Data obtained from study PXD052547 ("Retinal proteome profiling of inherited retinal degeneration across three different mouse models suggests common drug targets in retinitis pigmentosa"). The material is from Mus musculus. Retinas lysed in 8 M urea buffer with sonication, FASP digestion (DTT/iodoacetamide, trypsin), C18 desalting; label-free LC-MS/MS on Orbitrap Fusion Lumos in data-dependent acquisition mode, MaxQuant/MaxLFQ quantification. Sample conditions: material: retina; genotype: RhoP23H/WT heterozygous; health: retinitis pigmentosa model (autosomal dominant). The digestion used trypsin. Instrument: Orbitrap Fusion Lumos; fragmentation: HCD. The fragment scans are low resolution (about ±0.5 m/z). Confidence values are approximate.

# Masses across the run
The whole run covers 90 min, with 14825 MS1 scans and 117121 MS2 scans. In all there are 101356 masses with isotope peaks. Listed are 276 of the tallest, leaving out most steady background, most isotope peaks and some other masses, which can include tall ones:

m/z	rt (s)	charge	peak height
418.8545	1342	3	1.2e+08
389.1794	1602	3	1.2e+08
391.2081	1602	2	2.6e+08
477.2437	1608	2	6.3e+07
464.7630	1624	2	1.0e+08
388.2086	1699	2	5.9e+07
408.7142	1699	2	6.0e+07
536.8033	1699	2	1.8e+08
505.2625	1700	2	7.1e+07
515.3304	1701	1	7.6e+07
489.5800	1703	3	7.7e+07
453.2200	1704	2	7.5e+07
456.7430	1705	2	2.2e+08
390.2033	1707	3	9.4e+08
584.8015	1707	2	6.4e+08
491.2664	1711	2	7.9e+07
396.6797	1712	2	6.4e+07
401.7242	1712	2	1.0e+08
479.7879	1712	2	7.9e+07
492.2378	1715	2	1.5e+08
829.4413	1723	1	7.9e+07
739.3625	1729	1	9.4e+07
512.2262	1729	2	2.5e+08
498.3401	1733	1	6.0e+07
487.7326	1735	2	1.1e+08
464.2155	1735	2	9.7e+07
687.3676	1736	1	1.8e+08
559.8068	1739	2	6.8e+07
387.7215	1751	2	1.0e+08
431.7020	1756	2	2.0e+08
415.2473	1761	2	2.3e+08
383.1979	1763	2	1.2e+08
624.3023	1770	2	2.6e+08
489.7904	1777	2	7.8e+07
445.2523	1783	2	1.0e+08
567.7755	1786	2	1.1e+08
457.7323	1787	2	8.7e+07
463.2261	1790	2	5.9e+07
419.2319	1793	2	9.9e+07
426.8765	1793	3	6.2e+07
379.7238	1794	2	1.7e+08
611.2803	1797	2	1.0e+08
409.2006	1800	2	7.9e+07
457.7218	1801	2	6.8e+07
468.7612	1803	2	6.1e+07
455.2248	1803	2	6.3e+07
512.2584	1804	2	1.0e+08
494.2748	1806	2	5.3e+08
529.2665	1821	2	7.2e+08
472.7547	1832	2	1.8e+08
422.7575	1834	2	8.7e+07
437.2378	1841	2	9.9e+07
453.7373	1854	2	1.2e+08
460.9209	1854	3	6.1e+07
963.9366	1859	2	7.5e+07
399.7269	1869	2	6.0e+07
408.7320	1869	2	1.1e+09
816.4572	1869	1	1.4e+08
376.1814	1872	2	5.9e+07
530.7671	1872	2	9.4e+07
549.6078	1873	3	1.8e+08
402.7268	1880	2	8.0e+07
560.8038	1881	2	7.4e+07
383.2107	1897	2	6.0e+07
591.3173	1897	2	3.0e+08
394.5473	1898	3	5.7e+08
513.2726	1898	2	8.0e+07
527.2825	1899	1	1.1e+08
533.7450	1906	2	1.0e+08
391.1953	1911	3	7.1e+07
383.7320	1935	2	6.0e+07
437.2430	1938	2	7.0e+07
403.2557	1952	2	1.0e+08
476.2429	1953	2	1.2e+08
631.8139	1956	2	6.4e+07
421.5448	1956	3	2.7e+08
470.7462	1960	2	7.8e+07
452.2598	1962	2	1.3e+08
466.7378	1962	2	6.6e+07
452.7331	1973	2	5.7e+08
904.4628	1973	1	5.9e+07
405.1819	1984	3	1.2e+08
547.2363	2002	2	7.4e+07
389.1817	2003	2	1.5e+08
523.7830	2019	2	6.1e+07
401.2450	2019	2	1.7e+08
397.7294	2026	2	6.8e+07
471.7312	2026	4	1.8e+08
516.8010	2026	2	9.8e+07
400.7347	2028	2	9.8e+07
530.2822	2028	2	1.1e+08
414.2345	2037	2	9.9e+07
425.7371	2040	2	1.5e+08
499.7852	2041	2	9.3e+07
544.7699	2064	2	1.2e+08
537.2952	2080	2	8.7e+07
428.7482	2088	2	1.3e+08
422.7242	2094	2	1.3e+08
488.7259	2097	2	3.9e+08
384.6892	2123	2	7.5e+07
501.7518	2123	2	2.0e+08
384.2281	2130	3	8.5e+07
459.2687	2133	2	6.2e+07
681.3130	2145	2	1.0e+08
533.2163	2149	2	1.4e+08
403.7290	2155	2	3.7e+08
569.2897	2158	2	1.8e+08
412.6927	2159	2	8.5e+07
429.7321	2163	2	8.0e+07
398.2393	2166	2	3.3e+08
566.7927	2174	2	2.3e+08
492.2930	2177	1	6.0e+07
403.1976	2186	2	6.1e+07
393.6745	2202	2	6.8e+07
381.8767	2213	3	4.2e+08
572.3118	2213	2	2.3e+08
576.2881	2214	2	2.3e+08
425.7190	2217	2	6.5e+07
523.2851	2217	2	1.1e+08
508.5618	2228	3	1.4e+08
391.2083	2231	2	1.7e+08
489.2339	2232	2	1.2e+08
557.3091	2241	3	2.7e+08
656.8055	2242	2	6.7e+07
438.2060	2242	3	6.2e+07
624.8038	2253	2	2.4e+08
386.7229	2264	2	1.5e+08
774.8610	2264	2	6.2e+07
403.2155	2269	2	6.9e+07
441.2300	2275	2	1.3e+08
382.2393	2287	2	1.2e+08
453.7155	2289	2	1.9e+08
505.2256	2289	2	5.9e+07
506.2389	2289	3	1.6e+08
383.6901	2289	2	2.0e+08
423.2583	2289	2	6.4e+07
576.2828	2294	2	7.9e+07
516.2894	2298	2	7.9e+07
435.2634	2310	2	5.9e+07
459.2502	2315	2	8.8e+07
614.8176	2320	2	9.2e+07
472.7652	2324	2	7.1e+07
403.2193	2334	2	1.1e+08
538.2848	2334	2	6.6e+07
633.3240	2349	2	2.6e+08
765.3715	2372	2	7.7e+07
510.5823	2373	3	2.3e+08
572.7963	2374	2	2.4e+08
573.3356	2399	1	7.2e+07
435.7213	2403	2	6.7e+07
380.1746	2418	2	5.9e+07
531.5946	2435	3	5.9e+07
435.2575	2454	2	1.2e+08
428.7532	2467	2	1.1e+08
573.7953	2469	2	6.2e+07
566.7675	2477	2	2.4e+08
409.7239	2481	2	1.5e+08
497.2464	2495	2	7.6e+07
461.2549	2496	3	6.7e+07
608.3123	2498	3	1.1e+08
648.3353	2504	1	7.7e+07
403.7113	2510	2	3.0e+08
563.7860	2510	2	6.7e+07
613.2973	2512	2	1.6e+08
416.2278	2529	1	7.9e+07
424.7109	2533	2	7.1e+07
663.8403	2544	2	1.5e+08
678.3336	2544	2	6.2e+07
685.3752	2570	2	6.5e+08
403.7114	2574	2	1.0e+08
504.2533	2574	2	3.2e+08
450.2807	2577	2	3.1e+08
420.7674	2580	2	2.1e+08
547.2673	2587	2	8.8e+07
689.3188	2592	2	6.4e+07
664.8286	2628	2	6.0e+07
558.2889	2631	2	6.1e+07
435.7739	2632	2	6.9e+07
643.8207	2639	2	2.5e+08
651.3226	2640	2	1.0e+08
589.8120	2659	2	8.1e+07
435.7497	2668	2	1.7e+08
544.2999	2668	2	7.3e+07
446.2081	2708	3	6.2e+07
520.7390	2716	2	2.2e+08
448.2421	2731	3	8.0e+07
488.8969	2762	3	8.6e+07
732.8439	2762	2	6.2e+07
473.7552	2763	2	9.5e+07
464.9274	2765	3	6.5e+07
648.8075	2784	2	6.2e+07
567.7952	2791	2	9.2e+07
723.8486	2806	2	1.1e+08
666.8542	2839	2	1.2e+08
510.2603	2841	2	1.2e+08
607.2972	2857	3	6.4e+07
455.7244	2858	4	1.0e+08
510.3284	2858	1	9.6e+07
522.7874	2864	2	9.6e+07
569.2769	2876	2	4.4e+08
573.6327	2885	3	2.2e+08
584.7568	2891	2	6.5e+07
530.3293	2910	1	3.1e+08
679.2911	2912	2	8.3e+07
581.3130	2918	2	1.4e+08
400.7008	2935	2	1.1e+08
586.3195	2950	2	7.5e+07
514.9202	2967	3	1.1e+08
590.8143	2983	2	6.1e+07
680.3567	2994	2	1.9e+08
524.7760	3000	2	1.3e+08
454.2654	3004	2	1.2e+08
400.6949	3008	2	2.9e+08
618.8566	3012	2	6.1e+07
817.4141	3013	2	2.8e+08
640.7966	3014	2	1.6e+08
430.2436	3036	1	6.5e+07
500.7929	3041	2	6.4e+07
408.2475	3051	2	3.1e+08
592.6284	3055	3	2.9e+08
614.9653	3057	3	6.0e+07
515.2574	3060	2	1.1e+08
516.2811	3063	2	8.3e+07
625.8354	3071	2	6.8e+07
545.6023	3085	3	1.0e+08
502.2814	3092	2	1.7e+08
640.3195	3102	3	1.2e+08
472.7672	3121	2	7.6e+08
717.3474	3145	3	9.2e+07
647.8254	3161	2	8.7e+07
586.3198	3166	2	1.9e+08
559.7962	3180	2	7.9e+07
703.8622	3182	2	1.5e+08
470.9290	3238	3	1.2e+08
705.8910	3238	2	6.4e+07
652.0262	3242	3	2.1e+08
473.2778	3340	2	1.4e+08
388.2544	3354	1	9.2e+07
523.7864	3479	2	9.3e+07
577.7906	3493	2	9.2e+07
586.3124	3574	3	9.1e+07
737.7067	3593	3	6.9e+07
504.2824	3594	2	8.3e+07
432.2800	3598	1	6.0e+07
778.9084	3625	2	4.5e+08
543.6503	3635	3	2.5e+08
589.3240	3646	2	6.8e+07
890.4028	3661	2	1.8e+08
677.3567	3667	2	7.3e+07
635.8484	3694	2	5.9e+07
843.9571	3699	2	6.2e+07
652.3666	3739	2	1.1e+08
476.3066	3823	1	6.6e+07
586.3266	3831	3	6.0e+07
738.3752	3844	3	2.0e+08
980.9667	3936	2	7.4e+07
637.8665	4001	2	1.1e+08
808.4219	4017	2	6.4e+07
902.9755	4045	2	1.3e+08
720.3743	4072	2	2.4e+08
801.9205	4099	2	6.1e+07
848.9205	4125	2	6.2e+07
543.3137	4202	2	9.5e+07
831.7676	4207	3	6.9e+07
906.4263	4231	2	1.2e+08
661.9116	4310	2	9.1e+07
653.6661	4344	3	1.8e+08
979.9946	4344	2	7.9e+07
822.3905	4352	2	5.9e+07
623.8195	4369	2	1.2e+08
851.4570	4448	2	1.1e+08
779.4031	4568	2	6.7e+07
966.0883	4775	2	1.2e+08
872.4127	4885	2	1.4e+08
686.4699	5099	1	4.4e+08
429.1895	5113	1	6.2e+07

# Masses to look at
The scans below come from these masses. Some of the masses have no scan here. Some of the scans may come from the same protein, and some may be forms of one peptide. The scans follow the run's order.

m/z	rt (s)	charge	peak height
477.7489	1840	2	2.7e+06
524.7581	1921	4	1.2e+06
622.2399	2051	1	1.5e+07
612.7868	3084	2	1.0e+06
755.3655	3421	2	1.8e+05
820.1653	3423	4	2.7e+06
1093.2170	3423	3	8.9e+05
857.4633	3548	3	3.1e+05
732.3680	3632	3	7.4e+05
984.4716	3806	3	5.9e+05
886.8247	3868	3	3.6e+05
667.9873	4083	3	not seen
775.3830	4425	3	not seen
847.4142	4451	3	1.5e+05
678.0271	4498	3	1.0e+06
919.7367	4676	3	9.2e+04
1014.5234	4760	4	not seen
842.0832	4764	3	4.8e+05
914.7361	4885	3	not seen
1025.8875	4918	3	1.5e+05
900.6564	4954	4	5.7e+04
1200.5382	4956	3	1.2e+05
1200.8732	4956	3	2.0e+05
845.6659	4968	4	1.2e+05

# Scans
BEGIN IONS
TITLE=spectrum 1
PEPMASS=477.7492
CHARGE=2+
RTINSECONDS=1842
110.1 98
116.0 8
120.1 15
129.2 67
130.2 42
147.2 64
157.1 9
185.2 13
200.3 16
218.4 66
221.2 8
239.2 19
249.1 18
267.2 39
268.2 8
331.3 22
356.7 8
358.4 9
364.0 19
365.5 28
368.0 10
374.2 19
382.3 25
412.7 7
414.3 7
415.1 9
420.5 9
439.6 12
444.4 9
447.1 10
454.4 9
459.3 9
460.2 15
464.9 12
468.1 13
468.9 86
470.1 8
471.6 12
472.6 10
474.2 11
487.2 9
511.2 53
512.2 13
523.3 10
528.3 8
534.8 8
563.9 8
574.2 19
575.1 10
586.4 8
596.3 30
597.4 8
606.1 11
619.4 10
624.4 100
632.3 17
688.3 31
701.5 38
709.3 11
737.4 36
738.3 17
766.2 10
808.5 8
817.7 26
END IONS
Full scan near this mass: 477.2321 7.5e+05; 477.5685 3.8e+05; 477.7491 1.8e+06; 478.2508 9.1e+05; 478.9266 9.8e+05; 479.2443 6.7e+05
Potential peptides: {"DEIEHLAK": "90%", "HEDELLAK": "5%"}
What each peak is for the leading candidate: 624.4 b5; 110.1 immonium H; 468.9 parent-H2O++; 129.2 y1-H2O; 218.4 y2; 147.2 y1; 737.4 b6; 331.3 y3; 738.3 b6 13C; 487.2 b4; 358.4 b3; 420.5 y7++; 808.5 b7

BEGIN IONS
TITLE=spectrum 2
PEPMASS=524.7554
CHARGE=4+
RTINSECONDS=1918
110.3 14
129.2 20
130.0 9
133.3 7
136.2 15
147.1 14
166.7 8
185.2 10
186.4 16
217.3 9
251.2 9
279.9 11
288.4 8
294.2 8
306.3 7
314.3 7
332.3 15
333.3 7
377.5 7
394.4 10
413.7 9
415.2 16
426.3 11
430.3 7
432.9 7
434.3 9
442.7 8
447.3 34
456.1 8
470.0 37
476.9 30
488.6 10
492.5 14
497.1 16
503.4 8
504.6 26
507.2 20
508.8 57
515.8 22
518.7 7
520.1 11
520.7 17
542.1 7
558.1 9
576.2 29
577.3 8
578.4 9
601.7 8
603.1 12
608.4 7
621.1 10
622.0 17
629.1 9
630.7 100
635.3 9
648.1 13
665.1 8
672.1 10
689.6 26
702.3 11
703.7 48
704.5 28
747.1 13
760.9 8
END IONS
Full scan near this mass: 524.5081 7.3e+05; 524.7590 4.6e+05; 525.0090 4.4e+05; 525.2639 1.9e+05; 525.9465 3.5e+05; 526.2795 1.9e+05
Potential peptides: {"RGQTC(+57.02)VVHYTGM(+15.99)LEDGKK isolated at M+1": "85%"}
What each peak is: 630.7 b11++; 703.7 b12++; 470.0 b8++ or b12+++; 447.3 y4; 689.6 y6; 129.2 a1 or y1-H2O; 332.3 y3; 136.2 immonium Y; 147.1 y1; 110.3 immonium H; 747.1 y13++; 648.1 y11++; 702.3 b6; 166.7 y3++; 430.3 y4-NH3

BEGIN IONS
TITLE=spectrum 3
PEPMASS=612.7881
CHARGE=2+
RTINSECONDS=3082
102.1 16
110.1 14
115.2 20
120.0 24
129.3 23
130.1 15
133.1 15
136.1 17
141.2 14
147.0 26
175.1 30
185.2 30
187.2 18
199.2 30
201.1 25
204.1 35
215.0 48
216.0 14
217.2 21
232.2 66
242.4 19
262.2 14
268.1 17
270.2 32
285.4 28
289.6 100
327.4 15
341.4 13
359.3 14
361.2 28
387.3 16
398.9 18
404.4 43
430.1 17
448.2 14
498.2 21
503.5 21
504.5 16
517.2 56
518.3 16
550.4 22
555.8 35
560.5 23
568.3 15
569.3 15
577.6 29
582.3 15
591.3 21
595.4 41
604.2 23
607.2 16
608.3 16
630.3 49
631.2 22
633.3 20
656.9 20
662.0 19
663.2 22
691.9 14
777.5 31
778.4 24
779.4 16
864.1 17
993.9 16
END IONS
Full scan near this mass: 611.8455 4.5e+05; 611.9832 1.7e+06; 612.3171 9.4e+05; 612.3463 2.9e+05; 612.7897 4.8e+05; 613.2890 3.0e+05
Potential peptides: {"AC(+57.02)ESFLLDNR": "99%"}
What each peak is: 232.2 b2; 517.2 y4; 630.3 y5; 404.4 y3; 595.4 b5; 204.1 a2; 777.5 y6; 175.1 y1; 577.6 y9++; 361.2 b3; 604.2 parent-H2O++; 631.2 y5 13C; 430.1 b4-H2O; 518.3 y4 13C; 387.3 y3-NH3; 448.2 b4

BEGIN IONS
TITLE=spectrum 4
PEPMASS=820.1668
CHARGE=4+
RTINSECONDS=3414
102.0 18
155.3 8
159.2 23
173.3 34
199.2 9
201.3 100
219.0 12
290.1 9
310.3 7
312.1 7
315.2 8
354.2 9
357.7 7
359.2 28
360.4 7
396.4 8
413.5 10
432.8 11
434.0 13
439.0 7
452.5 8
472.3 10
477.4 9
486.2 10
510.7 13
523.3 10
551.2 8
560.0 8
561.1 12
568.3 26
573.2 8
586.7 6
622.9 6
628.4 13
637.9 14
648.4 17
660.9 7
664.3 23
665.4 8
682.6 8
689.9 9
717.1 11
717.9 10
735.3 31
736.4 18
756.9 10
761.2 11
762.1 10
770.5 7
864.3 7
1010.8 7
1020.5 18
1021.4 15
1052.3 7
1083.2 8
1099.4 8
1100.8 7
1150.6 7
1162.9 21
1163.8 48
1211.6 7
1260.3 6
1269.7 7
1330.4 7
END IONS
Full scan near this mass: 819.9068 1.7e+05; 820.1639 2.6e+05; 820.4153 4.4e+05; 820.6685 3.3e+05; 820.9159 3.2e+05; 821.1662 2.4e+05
Potential peptides: {"TAWLQGGLAHKPAPEEAPPDEEPPKEVLAEA": "90%"}
What each peak is: 1163.8 b11; 173.3 b2; 359.2 b3; 159.2 immonium W; 219.0 y2; 761.2 y14++; 472.3 b4; 290.1 y3; 477.4 y9++; 689.9 b20+++; 155.3 b2-H2O; 770.5 b15-H2O++; 360.4 b3 13C; 1260.3 b24++

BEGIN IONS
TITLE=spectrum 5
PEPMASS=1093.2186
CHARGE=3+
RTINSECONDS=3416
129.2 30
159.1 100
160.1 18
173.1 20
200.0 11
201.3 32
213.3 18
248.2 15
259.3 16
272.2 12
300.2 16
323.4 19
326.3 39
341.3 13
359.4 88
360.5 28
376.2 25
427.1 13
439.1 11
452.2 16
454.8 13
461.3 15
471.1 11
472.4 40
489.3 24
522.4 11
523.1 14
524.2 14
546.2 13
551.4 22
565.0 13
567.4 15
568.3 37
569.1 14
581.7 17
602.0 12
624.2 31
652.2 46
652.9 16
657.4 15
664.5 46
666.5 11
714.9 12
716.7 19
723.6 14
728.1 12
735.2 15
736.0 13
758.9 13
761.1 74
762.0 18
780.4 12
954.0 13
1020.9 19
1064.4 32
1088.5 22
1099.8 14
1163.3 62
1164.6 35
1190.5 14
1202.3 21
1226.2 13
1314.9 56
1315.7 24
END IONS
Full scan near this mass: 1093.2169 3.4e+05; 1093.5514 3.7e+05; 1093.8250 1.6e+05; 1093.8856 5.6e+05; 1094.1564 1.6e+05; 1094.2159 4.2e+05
The same neutral mass as scan 4, at another charge and at about the same time. Shared peaks include scan 4's b2, b3, b4 and y14++.
Potential peptides: {"TAWLQGGLAHKPAPEEAPPDEEPPKEVLAEA": "90%"}
What each peak is: 159.1 immonium W; 359.4 b3; 761.1 y14++; 1163.3 b22++; 472.4 b4; 360.5 b3 13C; 173.1 b2; 657.4 b6; 1190.5 y22++; 1226.2 y23++; 714.9 b14++; 272.2 y3-H2O; 666.5 b13++

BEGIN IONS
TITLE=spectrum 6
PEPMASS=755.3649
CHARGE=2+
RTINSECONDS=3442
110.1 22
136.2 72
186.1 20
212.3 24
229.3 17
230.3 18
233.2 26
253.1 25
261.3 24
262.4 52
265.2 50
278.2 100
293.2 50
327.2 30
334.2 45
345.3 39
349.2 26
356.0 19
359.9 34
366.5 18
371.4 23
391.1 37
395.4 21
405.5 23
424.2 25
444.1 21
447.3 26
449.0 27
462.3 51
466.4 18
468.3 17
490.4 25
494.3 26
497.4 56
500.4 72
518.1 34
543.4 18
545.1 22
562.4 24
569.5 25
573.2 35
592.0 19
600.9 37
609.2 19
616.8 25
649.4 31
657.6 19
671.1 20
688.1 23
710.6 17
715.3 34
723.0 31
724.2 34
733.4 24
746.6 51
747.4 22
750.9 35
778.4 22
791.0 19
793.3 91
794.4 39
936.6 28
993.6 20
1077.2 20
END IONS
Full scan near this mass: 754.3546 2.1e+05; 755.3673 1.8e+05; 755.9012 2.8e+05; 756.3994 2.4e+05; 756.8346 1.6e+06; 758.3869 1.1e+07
Potential peptides: no confident match

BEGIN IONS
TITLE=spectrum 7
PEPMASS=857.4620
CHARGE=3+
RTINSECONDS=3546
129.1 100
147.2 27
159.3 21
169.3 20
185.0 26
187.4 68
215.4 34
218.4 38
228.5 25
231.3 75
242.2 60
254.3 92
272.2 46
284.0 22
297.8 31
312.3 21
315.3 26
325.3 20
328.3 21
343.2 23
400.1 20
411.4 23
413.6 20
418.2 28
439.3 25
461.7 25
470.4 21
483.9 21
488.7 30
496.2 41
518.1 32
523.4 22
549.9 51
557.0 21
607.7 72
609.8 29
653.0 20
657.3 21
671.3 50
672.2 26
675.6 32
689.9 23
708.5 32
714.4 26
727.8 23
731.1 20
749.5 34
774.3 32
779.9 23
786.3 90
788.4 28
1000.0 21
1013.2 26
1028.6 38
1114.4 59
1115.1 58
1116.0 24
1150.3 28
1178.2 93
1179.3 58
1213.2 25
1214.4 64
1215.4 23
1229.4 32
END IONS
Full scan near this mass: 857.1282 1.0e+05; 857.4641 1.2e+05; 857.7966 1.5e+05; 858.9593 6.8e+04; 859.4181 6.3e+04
Potential peptides: {"LTGAGGGGC(+57.02)GITLLKPGLEQATVEAAK isolated at M+1": "90%"}
What each peak is: 1178.2 y25++; 607.7 y12++; 187.4 a2; 1114.4 y23++; 671.3 y13++; 272.2 b3; 1028.6 y20++; 218.4 y2; 215.4 b2; 788.4 b10; 418.2 y4; 147.2 y1; 315.3 a4; 439.3 b6-H2O; 343.2 b4; 727.8 b16++; 1000.0 y19++; 325.3 b4-H2O

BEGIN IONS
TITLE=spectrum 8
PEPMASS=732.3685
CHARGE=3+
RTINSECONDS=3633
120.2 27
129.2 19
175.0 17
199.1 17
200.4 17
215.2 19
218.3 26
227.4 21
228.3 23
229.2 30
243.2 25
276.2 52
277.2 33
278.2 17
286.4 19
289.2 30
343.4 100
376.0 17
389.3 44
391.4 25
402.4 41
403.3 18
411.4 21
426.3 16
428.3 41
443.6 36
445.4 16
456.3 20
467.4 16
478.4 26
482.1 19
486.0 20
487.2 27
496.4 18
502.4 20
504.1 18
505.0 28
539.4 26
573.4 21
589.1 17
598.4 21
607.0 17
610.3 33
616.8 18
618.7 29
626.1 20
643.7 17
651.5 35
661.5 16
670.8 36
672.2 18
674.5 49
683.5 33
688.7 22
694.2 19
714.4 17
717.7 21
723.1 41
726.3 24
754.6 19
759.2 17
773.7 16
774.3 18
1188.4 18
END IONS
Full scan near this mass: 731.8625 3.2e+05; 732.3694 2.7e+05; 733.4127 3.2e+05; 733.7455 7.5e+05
Potential peptides: {"GGIDINTC(+57.02)NQN(+0.98)GLNALHLAAK": "50%", "GGIDINTC(+57.02)NQNGLN(+0.98)ALHLAAK": "15%", "GGIDIN(+0.98)TC(+57.02)NQNGLNALHLAAK": "10%", "GGIDINTC(+57.02)N(+0.98)QNGLNALHLAAK": "10%"}
What each peak is for the leading candidate: 343.4 b4; 402.4 y4; 670.8 b13-H2O++; 289.2 y3; 618.7 y17+++; 218.3 y2; 539.4 y5; 228.3 b3; 456.3 b5; 626.1 y12++; 129.2 y1-H2O; 1188.4 b11

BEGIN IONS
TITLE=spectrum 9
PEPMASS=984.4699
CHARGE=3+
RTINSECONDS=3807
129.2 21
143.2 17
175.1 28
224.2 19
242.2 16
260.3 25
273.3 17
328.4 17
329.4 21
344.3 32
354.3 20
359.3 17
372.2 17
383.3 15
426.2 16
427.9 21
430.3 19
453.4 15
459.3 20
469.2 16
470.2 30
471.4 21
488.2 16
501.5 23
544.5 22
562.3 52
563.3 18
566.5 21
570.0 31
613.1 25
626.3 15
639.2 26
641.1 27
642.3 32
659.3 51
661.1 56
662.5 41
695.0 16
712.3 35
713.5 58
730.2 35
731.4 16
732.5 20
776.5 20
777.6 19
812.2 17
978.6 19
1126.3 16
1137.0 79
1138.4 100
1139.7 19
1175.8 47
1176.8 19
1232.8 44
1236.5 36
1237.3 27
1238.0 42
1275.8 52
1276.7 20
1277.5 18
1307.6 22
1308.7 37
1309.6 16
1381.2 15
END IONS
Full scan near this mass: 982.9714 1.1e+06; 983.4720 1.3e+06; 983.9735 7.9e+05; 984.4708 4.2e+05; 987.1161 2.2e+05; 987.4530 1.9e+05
Potential peptides: {"EEVTMQGMPQEPVNIEDGDNYSKVIK isolated at M+1": "25%"}
What each peak is: 1138.4 y10; 1232.8 b22++; 570.0 y10++; 260.3 y2; 566.5 b10++; 459.3 b4; 359.3 y3; 426.2 y7++; 242.2 y2-H2O

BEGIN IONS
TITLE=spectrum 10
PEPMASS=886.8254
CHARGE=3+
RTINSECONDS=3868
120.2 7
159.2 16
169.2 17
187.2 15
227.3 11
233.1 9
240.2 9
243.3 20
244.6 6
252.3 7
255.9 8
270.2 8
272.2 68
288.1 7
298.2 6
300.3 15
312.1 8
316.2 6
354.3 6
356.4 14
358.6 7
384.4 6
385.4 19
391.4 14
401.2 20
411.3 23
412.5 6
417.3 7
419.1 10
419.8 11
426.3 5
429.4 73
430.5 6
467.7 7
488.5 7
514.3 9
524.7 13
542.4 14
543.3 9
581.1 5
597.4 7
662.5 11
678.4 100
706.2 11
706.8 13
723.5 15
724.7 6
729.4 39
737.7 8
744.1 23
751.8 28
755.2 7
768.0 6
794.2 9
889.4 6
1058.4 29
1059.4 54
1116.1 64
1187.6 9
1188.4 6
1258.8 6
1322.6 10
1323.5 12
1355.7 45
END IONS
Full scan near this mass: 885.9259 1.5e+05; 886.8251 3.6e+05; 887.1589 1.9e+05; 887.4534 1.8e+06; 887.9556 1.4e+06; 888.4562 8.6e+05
Potential peptides: {"SVIEIPTAPVDNVPSAESKPQIPIR isolated at M+1": "80%"}
What each peak is: 429.4 b4; 272.2 a3; 411.3 b4-H2O; 744.1 y21+++; 385.4 y3; 169.2 b2-H2O; 159.2 a2; 723.5 y6; 187.2 b2; 300.3 b3; 542.4 b5; 706.2 y20+++; 270.2 y2-H2O; 430.5 b4 13C; 426.3 y7++

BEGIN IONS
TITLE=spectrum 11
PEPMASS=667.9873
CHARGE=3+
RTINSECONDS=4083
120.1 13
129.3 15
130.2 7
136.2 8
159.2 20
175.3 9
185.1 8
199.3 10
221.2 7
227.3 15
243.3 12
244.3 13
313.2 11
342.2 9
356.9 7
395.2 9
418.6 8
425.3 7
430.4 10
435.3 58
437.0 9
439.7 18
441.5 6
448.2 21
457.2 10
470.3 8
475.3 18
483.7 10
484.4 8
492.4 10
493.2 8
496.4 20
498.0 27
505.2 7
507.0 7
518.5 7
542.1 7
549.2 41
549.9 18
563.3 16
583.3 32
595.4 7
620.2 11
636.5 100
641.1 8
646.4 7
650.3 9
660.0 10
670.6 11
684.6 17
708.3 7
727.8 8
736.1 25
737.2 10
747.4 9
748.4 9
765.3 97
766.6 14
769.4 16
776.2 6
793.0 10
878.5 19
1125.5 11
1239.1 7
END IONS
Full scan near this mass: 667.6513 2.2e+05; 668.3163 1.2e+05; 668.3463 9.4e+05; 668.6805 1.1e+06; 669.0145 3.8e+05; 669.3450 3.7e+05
Potential peptides: {"RGQYEMLSEC(+57.02)LERAMK isolated at M+1": "98%"}
What each peak is: 765.3 b6; 878.5 b7; 439.7 b7++; 684.6 y11++ or b11++; 342.2 b3; 175.3 y3++; 747.4 y6 or b6-H2O; 136.2 immonium Y

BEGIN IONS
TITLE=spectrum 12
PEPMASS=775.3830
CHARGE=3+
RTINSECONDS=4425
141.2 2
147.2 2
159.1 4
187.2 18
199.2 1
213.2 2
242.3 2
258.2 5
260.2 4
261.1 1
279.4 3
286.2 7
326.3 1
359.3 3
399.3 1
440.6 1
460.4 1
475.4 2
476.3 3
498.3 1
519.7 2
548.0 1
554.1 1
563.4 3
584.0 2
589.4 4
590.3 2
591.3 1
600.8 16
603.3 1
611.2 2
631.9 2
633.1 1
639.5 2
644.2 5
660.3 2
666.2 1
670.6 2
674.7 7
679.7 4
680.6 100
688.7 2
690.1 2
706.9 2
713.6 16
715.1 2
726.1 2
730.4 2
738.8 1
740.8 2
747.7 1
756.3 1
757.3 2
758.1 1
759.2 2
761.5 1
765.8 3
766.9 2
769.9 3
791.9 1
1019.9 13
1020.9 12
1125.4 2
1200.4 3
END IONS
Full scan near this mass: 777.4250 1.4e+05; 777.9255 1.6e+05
Potential peptides: no reliable match

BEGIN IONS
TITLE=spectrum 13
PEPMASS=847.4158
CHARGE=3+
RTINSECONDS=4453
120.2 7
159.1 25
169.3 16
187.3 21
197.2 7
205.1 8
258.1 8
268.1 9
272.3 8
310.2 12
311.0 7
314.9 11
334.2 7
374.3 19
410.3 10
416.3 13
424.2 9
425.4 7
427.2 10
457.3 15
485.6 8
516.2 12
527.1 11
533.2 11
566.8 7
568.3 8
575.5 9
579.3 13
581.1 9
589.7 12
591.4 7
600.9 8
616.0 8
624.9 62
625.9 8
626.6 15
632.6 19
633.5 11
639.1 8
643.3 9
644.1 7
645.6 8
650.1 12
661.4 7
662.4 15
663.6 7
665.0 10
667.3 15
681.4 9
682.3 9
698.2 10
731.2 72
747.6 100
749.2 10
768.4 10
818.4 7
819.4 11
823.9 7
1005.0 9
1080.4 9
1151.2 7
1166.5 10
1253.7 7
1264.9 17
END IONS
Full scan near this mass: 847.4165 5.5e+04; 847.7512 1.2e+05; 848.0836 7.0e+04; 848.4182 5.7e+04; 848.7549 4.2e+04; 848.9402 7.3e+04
Potential peptides: {"QKEFFDVWPVLM(+15.99)GEAPAYSGPR": "99%"}
What each peak is: 747.6 y7; 731.2 y14++; 159.1 immonium W; 374.3 y7++; 662.4 b5-H2O; 416.3 y4; 579.3 y5; 516.2 b4-NH3; 533.2 b4; 1080.4 b8; 1005.0 y18++; 639.1 b10++; 272.3 y2; 120.2 immonium F; 818.4 y8; 823.9 y15++

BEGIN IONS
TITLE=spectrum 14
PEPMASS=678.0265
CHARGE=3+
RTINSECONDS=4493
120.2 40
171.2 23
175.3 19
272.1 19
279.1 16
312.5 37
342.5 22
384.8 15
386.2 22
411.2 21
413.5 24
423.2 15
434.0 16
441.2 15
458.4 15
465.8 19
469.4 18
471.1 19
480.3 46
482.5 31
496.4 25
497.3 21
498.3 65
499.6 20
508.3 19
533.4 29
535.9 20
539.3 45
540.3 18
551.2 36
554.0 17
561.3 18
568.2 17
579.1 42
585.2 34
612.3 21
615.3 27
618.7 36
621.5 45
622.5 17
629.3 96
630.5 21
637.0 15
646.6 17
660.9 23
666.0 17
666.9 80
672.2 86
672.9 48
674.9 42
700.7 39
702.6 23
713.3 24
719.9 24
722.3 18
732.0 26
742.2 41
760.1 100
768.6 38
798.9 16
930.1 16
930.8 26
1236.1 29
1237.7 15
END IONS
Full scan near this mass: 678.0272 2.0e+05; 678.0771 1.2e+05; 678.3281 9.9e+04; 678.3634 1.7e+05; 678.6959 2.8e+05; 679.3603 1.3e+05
Potential peptides: {"LGNTQGIISAFSTIMSVHR": "99%"}
What each peak is: 760.1 y14++; 629.3 y5; 672.2 parent-H2O+++; 498.3 y4; 539.3 y9++; 621.5 y17+++; 674.9 y12++; 120.2 immonium F; 312.5 y2; 618.7 y11++; 930.8 y8; 496.4 b5-H2O; 702.6 b14++; 171.2 b2; 386.2 b4; 411.2 y3; 175.3 y1; 469.4 b10-H2O++; 434.0 b9-H2O++; 637.0 b13-H2O++

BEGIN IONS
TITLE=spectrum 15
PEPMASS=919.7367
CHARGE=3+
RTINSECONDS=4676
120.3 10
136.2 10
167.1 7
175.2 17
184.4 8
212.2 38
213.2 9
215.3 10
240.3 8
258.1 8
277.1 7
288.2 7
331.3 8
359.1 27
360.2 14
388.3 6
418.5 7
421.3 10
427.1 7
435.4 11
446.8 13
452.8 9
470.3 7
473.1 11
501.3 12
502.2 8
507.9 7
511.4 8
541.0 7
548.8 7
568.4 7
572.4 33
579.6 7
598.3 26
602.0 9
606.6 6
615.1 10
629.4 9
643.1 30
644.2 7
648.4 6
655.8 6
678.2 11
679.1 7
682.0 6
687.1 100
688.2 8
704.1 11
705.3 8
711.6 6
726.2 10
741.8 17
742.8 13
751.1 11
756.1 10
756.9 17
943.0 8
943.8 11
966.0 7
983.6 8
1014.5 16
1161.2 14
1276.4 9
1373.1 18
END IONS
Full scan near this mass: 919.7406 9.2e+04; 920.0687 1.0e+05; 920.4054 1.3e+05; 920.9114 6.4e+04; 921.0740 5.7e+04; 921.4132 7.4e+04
Potential peptides: {"VDSGC(+57.02)WM(+15.99)LYEQPNFAGC(+57.02)QYFLR": "99%"}
What each peak is: 687.1 y11++; 359.1 b4; 598.3 y4; 741.8 b12++; 175.2 y1; 1014.5 y8; 501.3 b5-H2O; 435.4 y3; 751.1 y12++; 120.3 immonium F; 215.3 b2; 136.2 immonium Y; 726.2 y5; 629.4 b10++ or y10-H2O++; 288.2 y2; 507.9 y8++

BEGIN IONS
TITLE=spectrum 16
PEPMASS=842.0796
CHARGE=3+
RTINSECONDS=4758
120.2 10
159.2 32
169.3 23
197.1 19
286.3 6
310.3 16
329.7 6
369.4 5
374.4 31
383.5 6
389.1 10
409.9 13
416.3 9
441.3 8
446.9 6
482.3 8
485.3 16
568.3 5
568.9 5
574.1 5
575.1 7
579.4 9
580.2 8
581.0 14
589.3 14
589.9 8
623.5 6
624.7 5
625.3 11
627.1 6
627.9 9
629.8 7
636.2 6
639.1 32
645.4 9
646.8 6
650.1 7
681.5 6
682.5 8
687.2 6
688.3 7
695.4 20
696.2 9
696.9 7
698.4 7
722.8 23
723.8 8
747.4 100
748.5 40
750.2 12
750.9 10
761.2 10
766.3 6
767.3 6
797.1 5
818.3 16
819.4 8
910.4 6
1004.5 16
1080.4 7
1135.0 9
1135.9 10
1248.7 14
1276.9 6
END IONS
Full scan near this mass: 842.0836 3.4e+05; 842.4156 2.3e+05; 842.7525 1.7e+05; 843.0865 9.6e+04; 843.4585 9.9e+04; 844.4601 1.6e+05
Relative to scan 13, the neutral mass is about 16.01 Da lighter. Recurring here: that scan's b8, b10++, y4, y5, y7, y7++ and y8. Moved by the same mass, divided by the ion's charge: that scan's y14++ to 722.8.
Potential peptides: {"QKEFFDVWPVLMGEAPAYSGPR": "99%"}
What each peak is: 747.4 y7; 748.5 y7 13C; 639.1 b10++; 159.2 immonium W; 374.4 y7++; 722.8 y14++; 695.4 b11++; 1004.5 y10; 818.3 y8; 1248.7 y12; 589.3 b9++; 409.9 y8++; 120.2 immonium F; 761.2 b12++; 1135.0 y20++; 416.3 y4; 579.4 y5; 819.4 y8 13C; 1080.4 b8; 568.3 y11++

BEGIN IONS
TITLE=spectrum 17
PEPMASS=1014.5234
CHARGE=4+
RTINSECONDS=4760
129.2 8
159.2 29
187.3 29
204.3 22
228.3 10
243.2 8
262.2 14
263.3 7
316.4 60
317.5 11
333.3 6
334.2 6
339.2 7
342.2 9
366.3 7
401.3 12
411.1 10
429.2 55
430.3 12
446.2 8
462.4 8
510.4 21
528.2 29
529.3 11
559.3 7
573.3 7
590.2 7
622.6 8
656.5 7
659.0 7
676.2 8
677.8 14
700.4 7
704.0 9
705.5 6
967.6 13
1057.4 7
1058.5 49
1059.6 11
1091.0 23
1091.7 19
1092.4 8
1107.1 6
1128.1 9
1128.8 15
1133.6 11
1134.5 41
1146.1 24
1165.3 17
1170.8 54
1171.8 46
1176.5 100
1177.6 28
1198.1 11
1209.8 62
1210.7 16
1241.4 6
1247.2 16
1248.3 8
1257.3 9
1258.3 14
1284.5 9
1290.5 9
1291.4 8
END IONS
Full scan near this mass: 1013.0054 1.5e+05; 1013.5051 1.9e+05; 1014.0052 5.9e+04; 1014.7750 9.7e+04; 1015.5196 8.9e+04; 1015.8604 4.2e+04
Potential peptides: {"SVELVQQVDEDDAIYHVISPALSGNTKPQDFVILASR isolated at M+1": "50%", "SVELVQQVDEDDAIYHVISPALSGN(+0.98)TKPQDFVILASR": "15%", "SVELVQQ(+0.98)VDEDDAIYHVISPALSGNTKPQDFVILASR": "10%"}
What each peak is for the leading candidate: 1209.8 y33+++; 316.4 b3; 429.2 b4; 159.2 a2; 187.3 b2; 1091.0 y30+++; 510.4 b5-H2O; 1128.8 y10-NH3; 262.2 y2; 430.3 b4 13C; 401.3 a4; 1257.3 y23++; 446.2 y4; 656.5 b6; 559.3 y5; 573.3 y10++; 333.3 y3; 1107.1 y21++

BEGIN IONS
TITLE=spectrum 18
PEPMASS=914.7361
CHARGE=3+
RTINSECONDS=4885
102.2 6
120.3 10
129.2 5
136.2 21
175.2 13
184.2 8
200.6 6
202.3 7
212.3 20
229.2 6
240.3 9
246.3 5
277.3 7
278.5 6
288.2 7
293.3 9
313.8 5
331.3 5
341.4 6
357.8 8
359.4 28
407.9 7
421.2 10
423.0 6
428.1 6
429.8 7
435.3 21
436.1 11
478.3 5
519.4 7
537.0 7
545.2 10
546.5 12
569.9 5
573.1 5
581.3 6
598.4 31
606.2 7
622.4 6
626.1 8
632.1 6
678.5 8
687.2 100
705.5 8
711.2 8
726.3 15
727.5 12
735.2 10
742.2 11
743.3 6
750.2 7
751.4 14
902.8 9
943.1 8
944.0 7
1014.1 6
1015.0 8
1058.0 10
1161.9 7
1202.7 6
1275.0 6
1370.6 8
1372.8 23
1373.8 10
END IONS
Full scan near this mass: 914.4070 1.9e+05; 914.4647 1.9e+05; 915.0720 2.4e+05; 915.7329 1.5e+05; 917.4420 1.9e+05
Potential peptides: {"VDSGC(+57.02)WMLYEQPNFAGC(+57.02)QYFLR isolated at M+1": "40%", "VDSGC(+57.02)WMLYEQ(+0.98)PNFAGC(+57.02)QYFLR": "35%", "VDSGC(+57.02)WMLYEQPN(+0.98)FAGC(+57.02)QYFLR": "15%"}
What each peak is for the leading candidate: 687.2 y11++; 598.4 y4; 359.4 b4; 1372.8 y11; 435.3 y3; 136.2 immonium Y; 175.2 y1; 120.3 immonium F; 1373.8 y11 13C; 705.5 b6; 288.2 y2; 519.4 b5

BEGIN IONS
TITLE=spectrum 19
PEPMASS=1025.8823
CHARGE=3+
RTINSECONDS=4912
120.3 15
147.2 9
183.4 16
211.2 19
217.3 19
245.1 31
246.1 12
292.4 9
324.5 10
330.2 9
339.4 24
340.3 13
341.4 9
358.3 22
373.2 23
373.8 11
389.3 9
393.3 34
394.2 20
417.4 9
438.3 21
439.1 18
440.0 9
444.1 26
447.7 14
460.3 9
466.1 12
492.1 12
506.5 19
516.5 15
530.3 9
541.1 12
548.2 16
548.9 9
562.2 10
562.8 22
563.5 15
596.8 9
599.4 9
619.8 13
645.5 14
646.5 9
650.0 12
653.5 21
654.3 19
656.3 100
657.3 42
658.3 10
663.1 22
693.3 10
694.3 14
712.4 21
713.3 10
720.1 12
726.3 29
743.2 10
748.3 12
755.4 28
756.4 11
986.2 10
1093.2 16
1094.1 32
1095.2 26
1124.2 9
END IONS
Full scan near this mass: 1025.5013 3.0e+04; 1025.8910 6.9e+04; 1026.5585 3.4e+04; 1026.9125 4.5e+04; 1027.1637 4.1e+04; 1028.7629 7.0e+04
Potential peptides: {"KGGQ(+0.98)AVDSGIPLLSVSDPFIPLQVPDAPEK": "45%", "KGGQAVDSGIPLLSVSDPFIPLQ(+0.98)VPDAPEK": "10%"}
What each peak is for the leading candidate: 656.3 y6; 726.3 b8-H2O; 755.4 y7; 444.1 y4; 373.2 y3; 562.8 b12++; 663.1 b14++; 712.4 b15++; 506.5 b11++; 756.4 y7 13C; 147.2 y1

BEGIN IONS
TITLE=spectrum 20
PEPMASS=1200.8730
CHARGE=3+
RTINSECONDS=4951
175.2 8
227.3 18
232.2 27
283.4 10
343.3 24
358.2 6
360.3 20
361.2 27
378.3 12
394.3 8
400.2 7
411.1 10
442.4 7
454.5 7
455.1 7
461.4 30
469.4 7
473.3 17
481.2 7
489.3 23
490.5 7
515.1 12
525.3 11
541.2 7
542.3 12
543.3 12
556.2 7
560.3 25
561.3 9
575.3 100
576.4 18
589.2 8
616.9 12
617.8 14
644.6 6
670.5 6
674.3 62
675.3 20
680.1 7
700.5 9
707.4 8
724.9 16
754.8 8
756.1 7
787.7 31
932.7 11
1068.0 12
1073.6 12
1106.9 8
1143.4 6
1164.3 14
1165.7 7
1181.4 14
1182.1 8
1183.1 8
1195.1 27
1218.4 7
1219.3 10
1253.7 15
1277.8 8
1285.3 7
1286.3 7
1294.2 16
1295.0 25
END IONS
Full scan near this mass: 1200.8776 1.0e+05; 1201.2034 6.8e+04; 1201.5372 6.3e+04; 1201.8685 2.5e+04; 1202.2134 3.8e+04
Potential peptides: {"C(+57.02)SLQAGPGQNPESQGGPAPEMDNLMDMLVNTQGR isolated at M+1": "75%"}
What each peak is: 575.3 y5; 674.3 y6; 787.7 y7; 461.4 y4; 232.2 y2; 361.2 b3; 560.3 b5; 343.3 y3-NH3 or b3-H2O; 489.3 b4; 360.3 y3; 675.3 y6 13C; 576.4 y5 13C; 1294.2 y24++; 1181.4 y22++; 1073.6 y20++; 542.3 b5-H2O; 932.7 y16++; 561.3 b5 13C; 175.2 y1; 1277.8 y11; 394.3 y7++; 1285.3 y24-H2O++

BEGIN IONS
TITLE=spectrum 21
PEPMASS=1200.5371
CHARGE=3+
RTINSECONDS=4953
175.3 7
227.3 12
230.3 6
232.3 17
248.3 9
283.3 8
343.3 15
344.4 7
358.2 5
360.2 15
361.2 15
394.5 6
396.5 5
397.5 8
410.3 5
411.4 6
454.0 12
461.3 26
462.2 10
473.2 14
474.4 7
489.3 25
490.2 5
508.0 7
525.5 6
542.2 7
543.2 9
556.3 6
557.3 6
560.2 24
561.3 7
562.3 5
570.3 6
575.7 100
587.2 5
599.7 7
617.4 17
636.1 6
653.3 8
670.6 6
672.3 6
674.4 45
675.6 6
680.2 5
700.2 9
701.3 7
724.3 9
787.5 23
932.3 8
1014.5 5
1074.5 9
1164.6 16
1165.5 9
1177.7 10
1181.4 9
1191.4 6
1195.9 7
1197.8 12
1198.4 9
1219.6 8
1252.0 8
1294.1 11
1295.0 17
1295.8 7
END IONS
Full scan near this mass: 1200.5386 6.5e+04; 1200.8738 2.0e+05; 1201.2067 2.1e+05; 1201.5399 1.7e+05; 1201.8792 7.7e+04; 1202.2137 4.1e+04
Potential peptides: {"C(+57.02)SLQAGPGQNPESQGGPAPEMDNLMDMLVNTQGR": "90%"}
What each peak is: 674.4 y6; 461.3 y4; 489.3 b4; 787.5 y7; 617.4 b6; 232.3 y2; 1164.6 y10; 360.2 y3; 343.3 y3-NH3 or b3-H2O; 1294.1 y24++; 462.2 y4 13C; 543.2 b5-NH3; 1165.5 y10 13C; 1181.4 y22++; 175.3 y1; 675.6 y6 13C; 394.5 y7++; 557.3 y5-H2O; 490.2 b4 13C

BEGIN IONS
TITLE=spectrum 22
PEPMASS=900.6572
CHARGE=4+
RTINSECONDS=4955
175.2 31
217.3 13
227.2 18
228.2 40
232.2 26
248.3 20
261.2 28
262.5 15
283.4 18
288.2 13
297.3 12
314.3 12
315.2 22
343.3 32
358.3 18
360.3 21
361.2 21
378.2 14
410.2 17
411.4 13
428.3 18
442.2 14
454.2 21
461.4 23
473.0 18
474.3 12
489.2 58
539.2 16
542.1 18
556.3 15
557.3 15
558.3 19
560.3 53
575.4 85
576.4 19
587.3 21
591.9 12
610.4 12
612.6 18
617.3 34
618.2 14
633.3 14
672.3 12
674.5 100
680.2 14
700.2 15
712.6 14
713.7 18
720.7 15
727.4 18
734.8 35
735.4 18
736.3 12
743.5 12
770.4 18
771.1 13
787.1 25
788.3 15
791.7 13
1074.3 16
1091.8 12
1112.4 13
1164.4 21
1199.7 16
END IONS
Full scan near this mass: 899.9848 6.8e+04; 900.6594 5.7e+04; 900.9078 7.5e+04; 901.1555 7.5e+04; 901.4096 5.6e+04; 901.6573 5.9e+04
The same neutral mass as scan 21, at another charge and at about the same time. Shared peaks include that scan's b4, b6, y1, y2, y3, y4 and y6.
Potential peptides: {"C(+57.02)SLQAGPGQNPESQGGPAPEMDNLMDMLVNTQGR": "90%"}
What each peak is: 674.5 y6; 575.4 y5; 489.2 b4; 560.3 b5; 617.3 b6; 175.2 y1; 232.2 y2; 461.4 y4; 361.2 b3; 360.3 y3; 576.4 y5 13C; 558.3 y5-NH3; 618.2 b6 13C; 288.2 y5++

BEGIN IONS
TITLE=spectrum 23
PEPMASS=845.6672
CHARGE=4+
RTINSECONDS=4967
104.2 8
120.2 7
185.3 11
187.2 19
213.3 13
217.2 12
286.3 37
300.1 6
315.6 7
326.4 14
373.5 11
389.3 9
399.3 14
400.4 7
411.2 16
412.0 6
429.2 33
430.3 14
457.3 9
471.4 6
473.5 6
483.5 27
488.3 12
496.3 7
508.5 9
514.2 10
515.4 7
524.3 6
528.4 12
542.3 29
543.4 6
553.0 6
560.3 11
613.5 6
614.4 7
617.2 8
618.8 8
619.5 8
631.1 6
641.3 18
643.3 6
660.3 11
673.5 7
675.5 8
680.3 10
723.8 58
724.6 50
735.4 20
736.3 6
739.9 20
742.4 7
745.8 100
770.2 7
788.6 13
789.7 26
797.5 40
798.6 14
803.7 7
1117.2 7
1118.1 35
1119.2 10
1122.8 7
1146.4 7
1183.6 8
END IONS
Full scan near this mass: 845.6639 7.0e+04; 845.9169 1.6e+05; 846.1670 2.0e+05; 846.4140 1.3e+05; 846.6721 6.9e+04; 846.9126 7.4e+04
Potential peptides: {"DAVLEDC(+57.02)LVMPDSEIVFPLDMGVVGHVAHSK": "90%"}
What each peak is: 745.8 y21+++; 797.5 y15++; 286.3 b3; 735.4 y7; 187.2 b2; 399.3 b4; 788.6 y15-H2O++; 528.4 b5; 217.2 y2-NH3; 508.5 b9++; 104.2 immonium M; 675.5 y13++; 120.2 immonium F; 736.3 y7 13C; 524.3 y5-NH3; 643.3 b6

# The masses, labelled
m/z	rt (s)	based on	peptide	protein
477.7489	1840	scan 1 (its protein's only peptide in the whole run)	DEIEHLAK	Dnah10 (rests on one peptide)
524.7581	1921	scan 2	RGQTC(+57.02)VVHYTGM(+15.99)LEDGKK isolated at M+1	Fkbp1a
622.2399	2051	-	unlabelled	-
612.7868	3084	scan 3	AC(+57.02)ESFLLDNR	Acot11
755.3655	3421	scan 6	unlabelled	-
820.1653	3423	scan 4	TAWLQGGLAHKPAPEEAPPDEEPPKEVLAEA	Rom1
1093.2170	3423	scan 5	TAWLQGGLAHKPAPEEAPPDEEPPKEVLAEA	Rom1
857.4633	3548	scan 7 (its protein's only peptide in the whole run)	LTGAGGGGC(+57.02)GITLLKPGLEQATVEAAK isolated at M+1	Mvk (rests on one peptide)
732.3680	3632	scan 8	GGIDINTC(+57.02)NQN(+0.98)GLNALHLAAK (site uncertain)	Ank2
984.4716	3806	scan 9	EEVTMQGMPQEPVNIEDGDNYSKVIK isolated at M+1 (only a guess)	Ank2, if the peptide is right
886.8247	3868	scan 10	SVIEIPTAPVDNVPSAESKPQIPIR isolated at M+1 (uncertain)	Ank2, if the peptide is right
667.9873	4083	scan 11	RGQYEMLSEC(+57.02)LERAMK isolated at M+1	Ttc7b
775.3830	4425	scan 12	unlabelled	-
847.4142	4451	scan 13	QKEFFDVWPVLM(+15.99)GEAPAYSGPR	Pde6a
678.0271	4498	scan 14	LGNTQGIISAFSTIMSVHR	Atp5po
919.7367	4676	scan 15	VDSGC(+57.02)WM(+15.99)LYEQPNFAGC(+57.02)QYFLR	Crygf (or a close relative)
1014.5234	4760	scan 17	SVELVQQVDEDDAIYHVISPALSGNTKPQDFVILASR isolated at M+1 (uncertain)	Acot11, if the peptide is right
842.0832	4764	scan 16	QKEFFDVWPVLMGEAPAYSGPR	Pde6a
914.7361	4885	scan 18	VDSGC(+57.02)WMLYEQPNFAGC(+57.02)QYFLR isolated at M+1 (modification uncertain)	Crygf (or a close relative)
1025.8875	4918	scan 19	KGGQ(+0.98)AVDSGIPLLSVSDPFIPLQVPDAPEK (only a guess)	Aak1, if the peptide is right
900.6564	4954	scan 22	C(+57.02)SLQAGPGQNPESQGGPAPEMDNLMDMLVNTQGR	Pcp2
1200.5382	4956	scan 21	C(+57.02)SLQAGPGQNPESQGGPAPEMDNLMDMLVNTQGR	Pcp2
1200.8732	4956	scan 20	C(+57.02)SLQAGPGQNPESQGGPAPEMDNLMDMLVNTQGR isolated at M+1 (uncertain)	Pcp2, if the peptide is right
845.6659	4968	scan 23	DAVLEDC(+57.02)LVMPDSEIVFPLDMGVVGHVAHSK	Pde6a

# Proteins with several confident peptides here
- Scans 13, 16 and 23: 2 peptides of Rod cGMP-specific 3',5'-cyclic phosphodiesterase subunit alpha (Pde6a, P27664). These scans cover residues 118-148 and 285-306 of its 859 residues.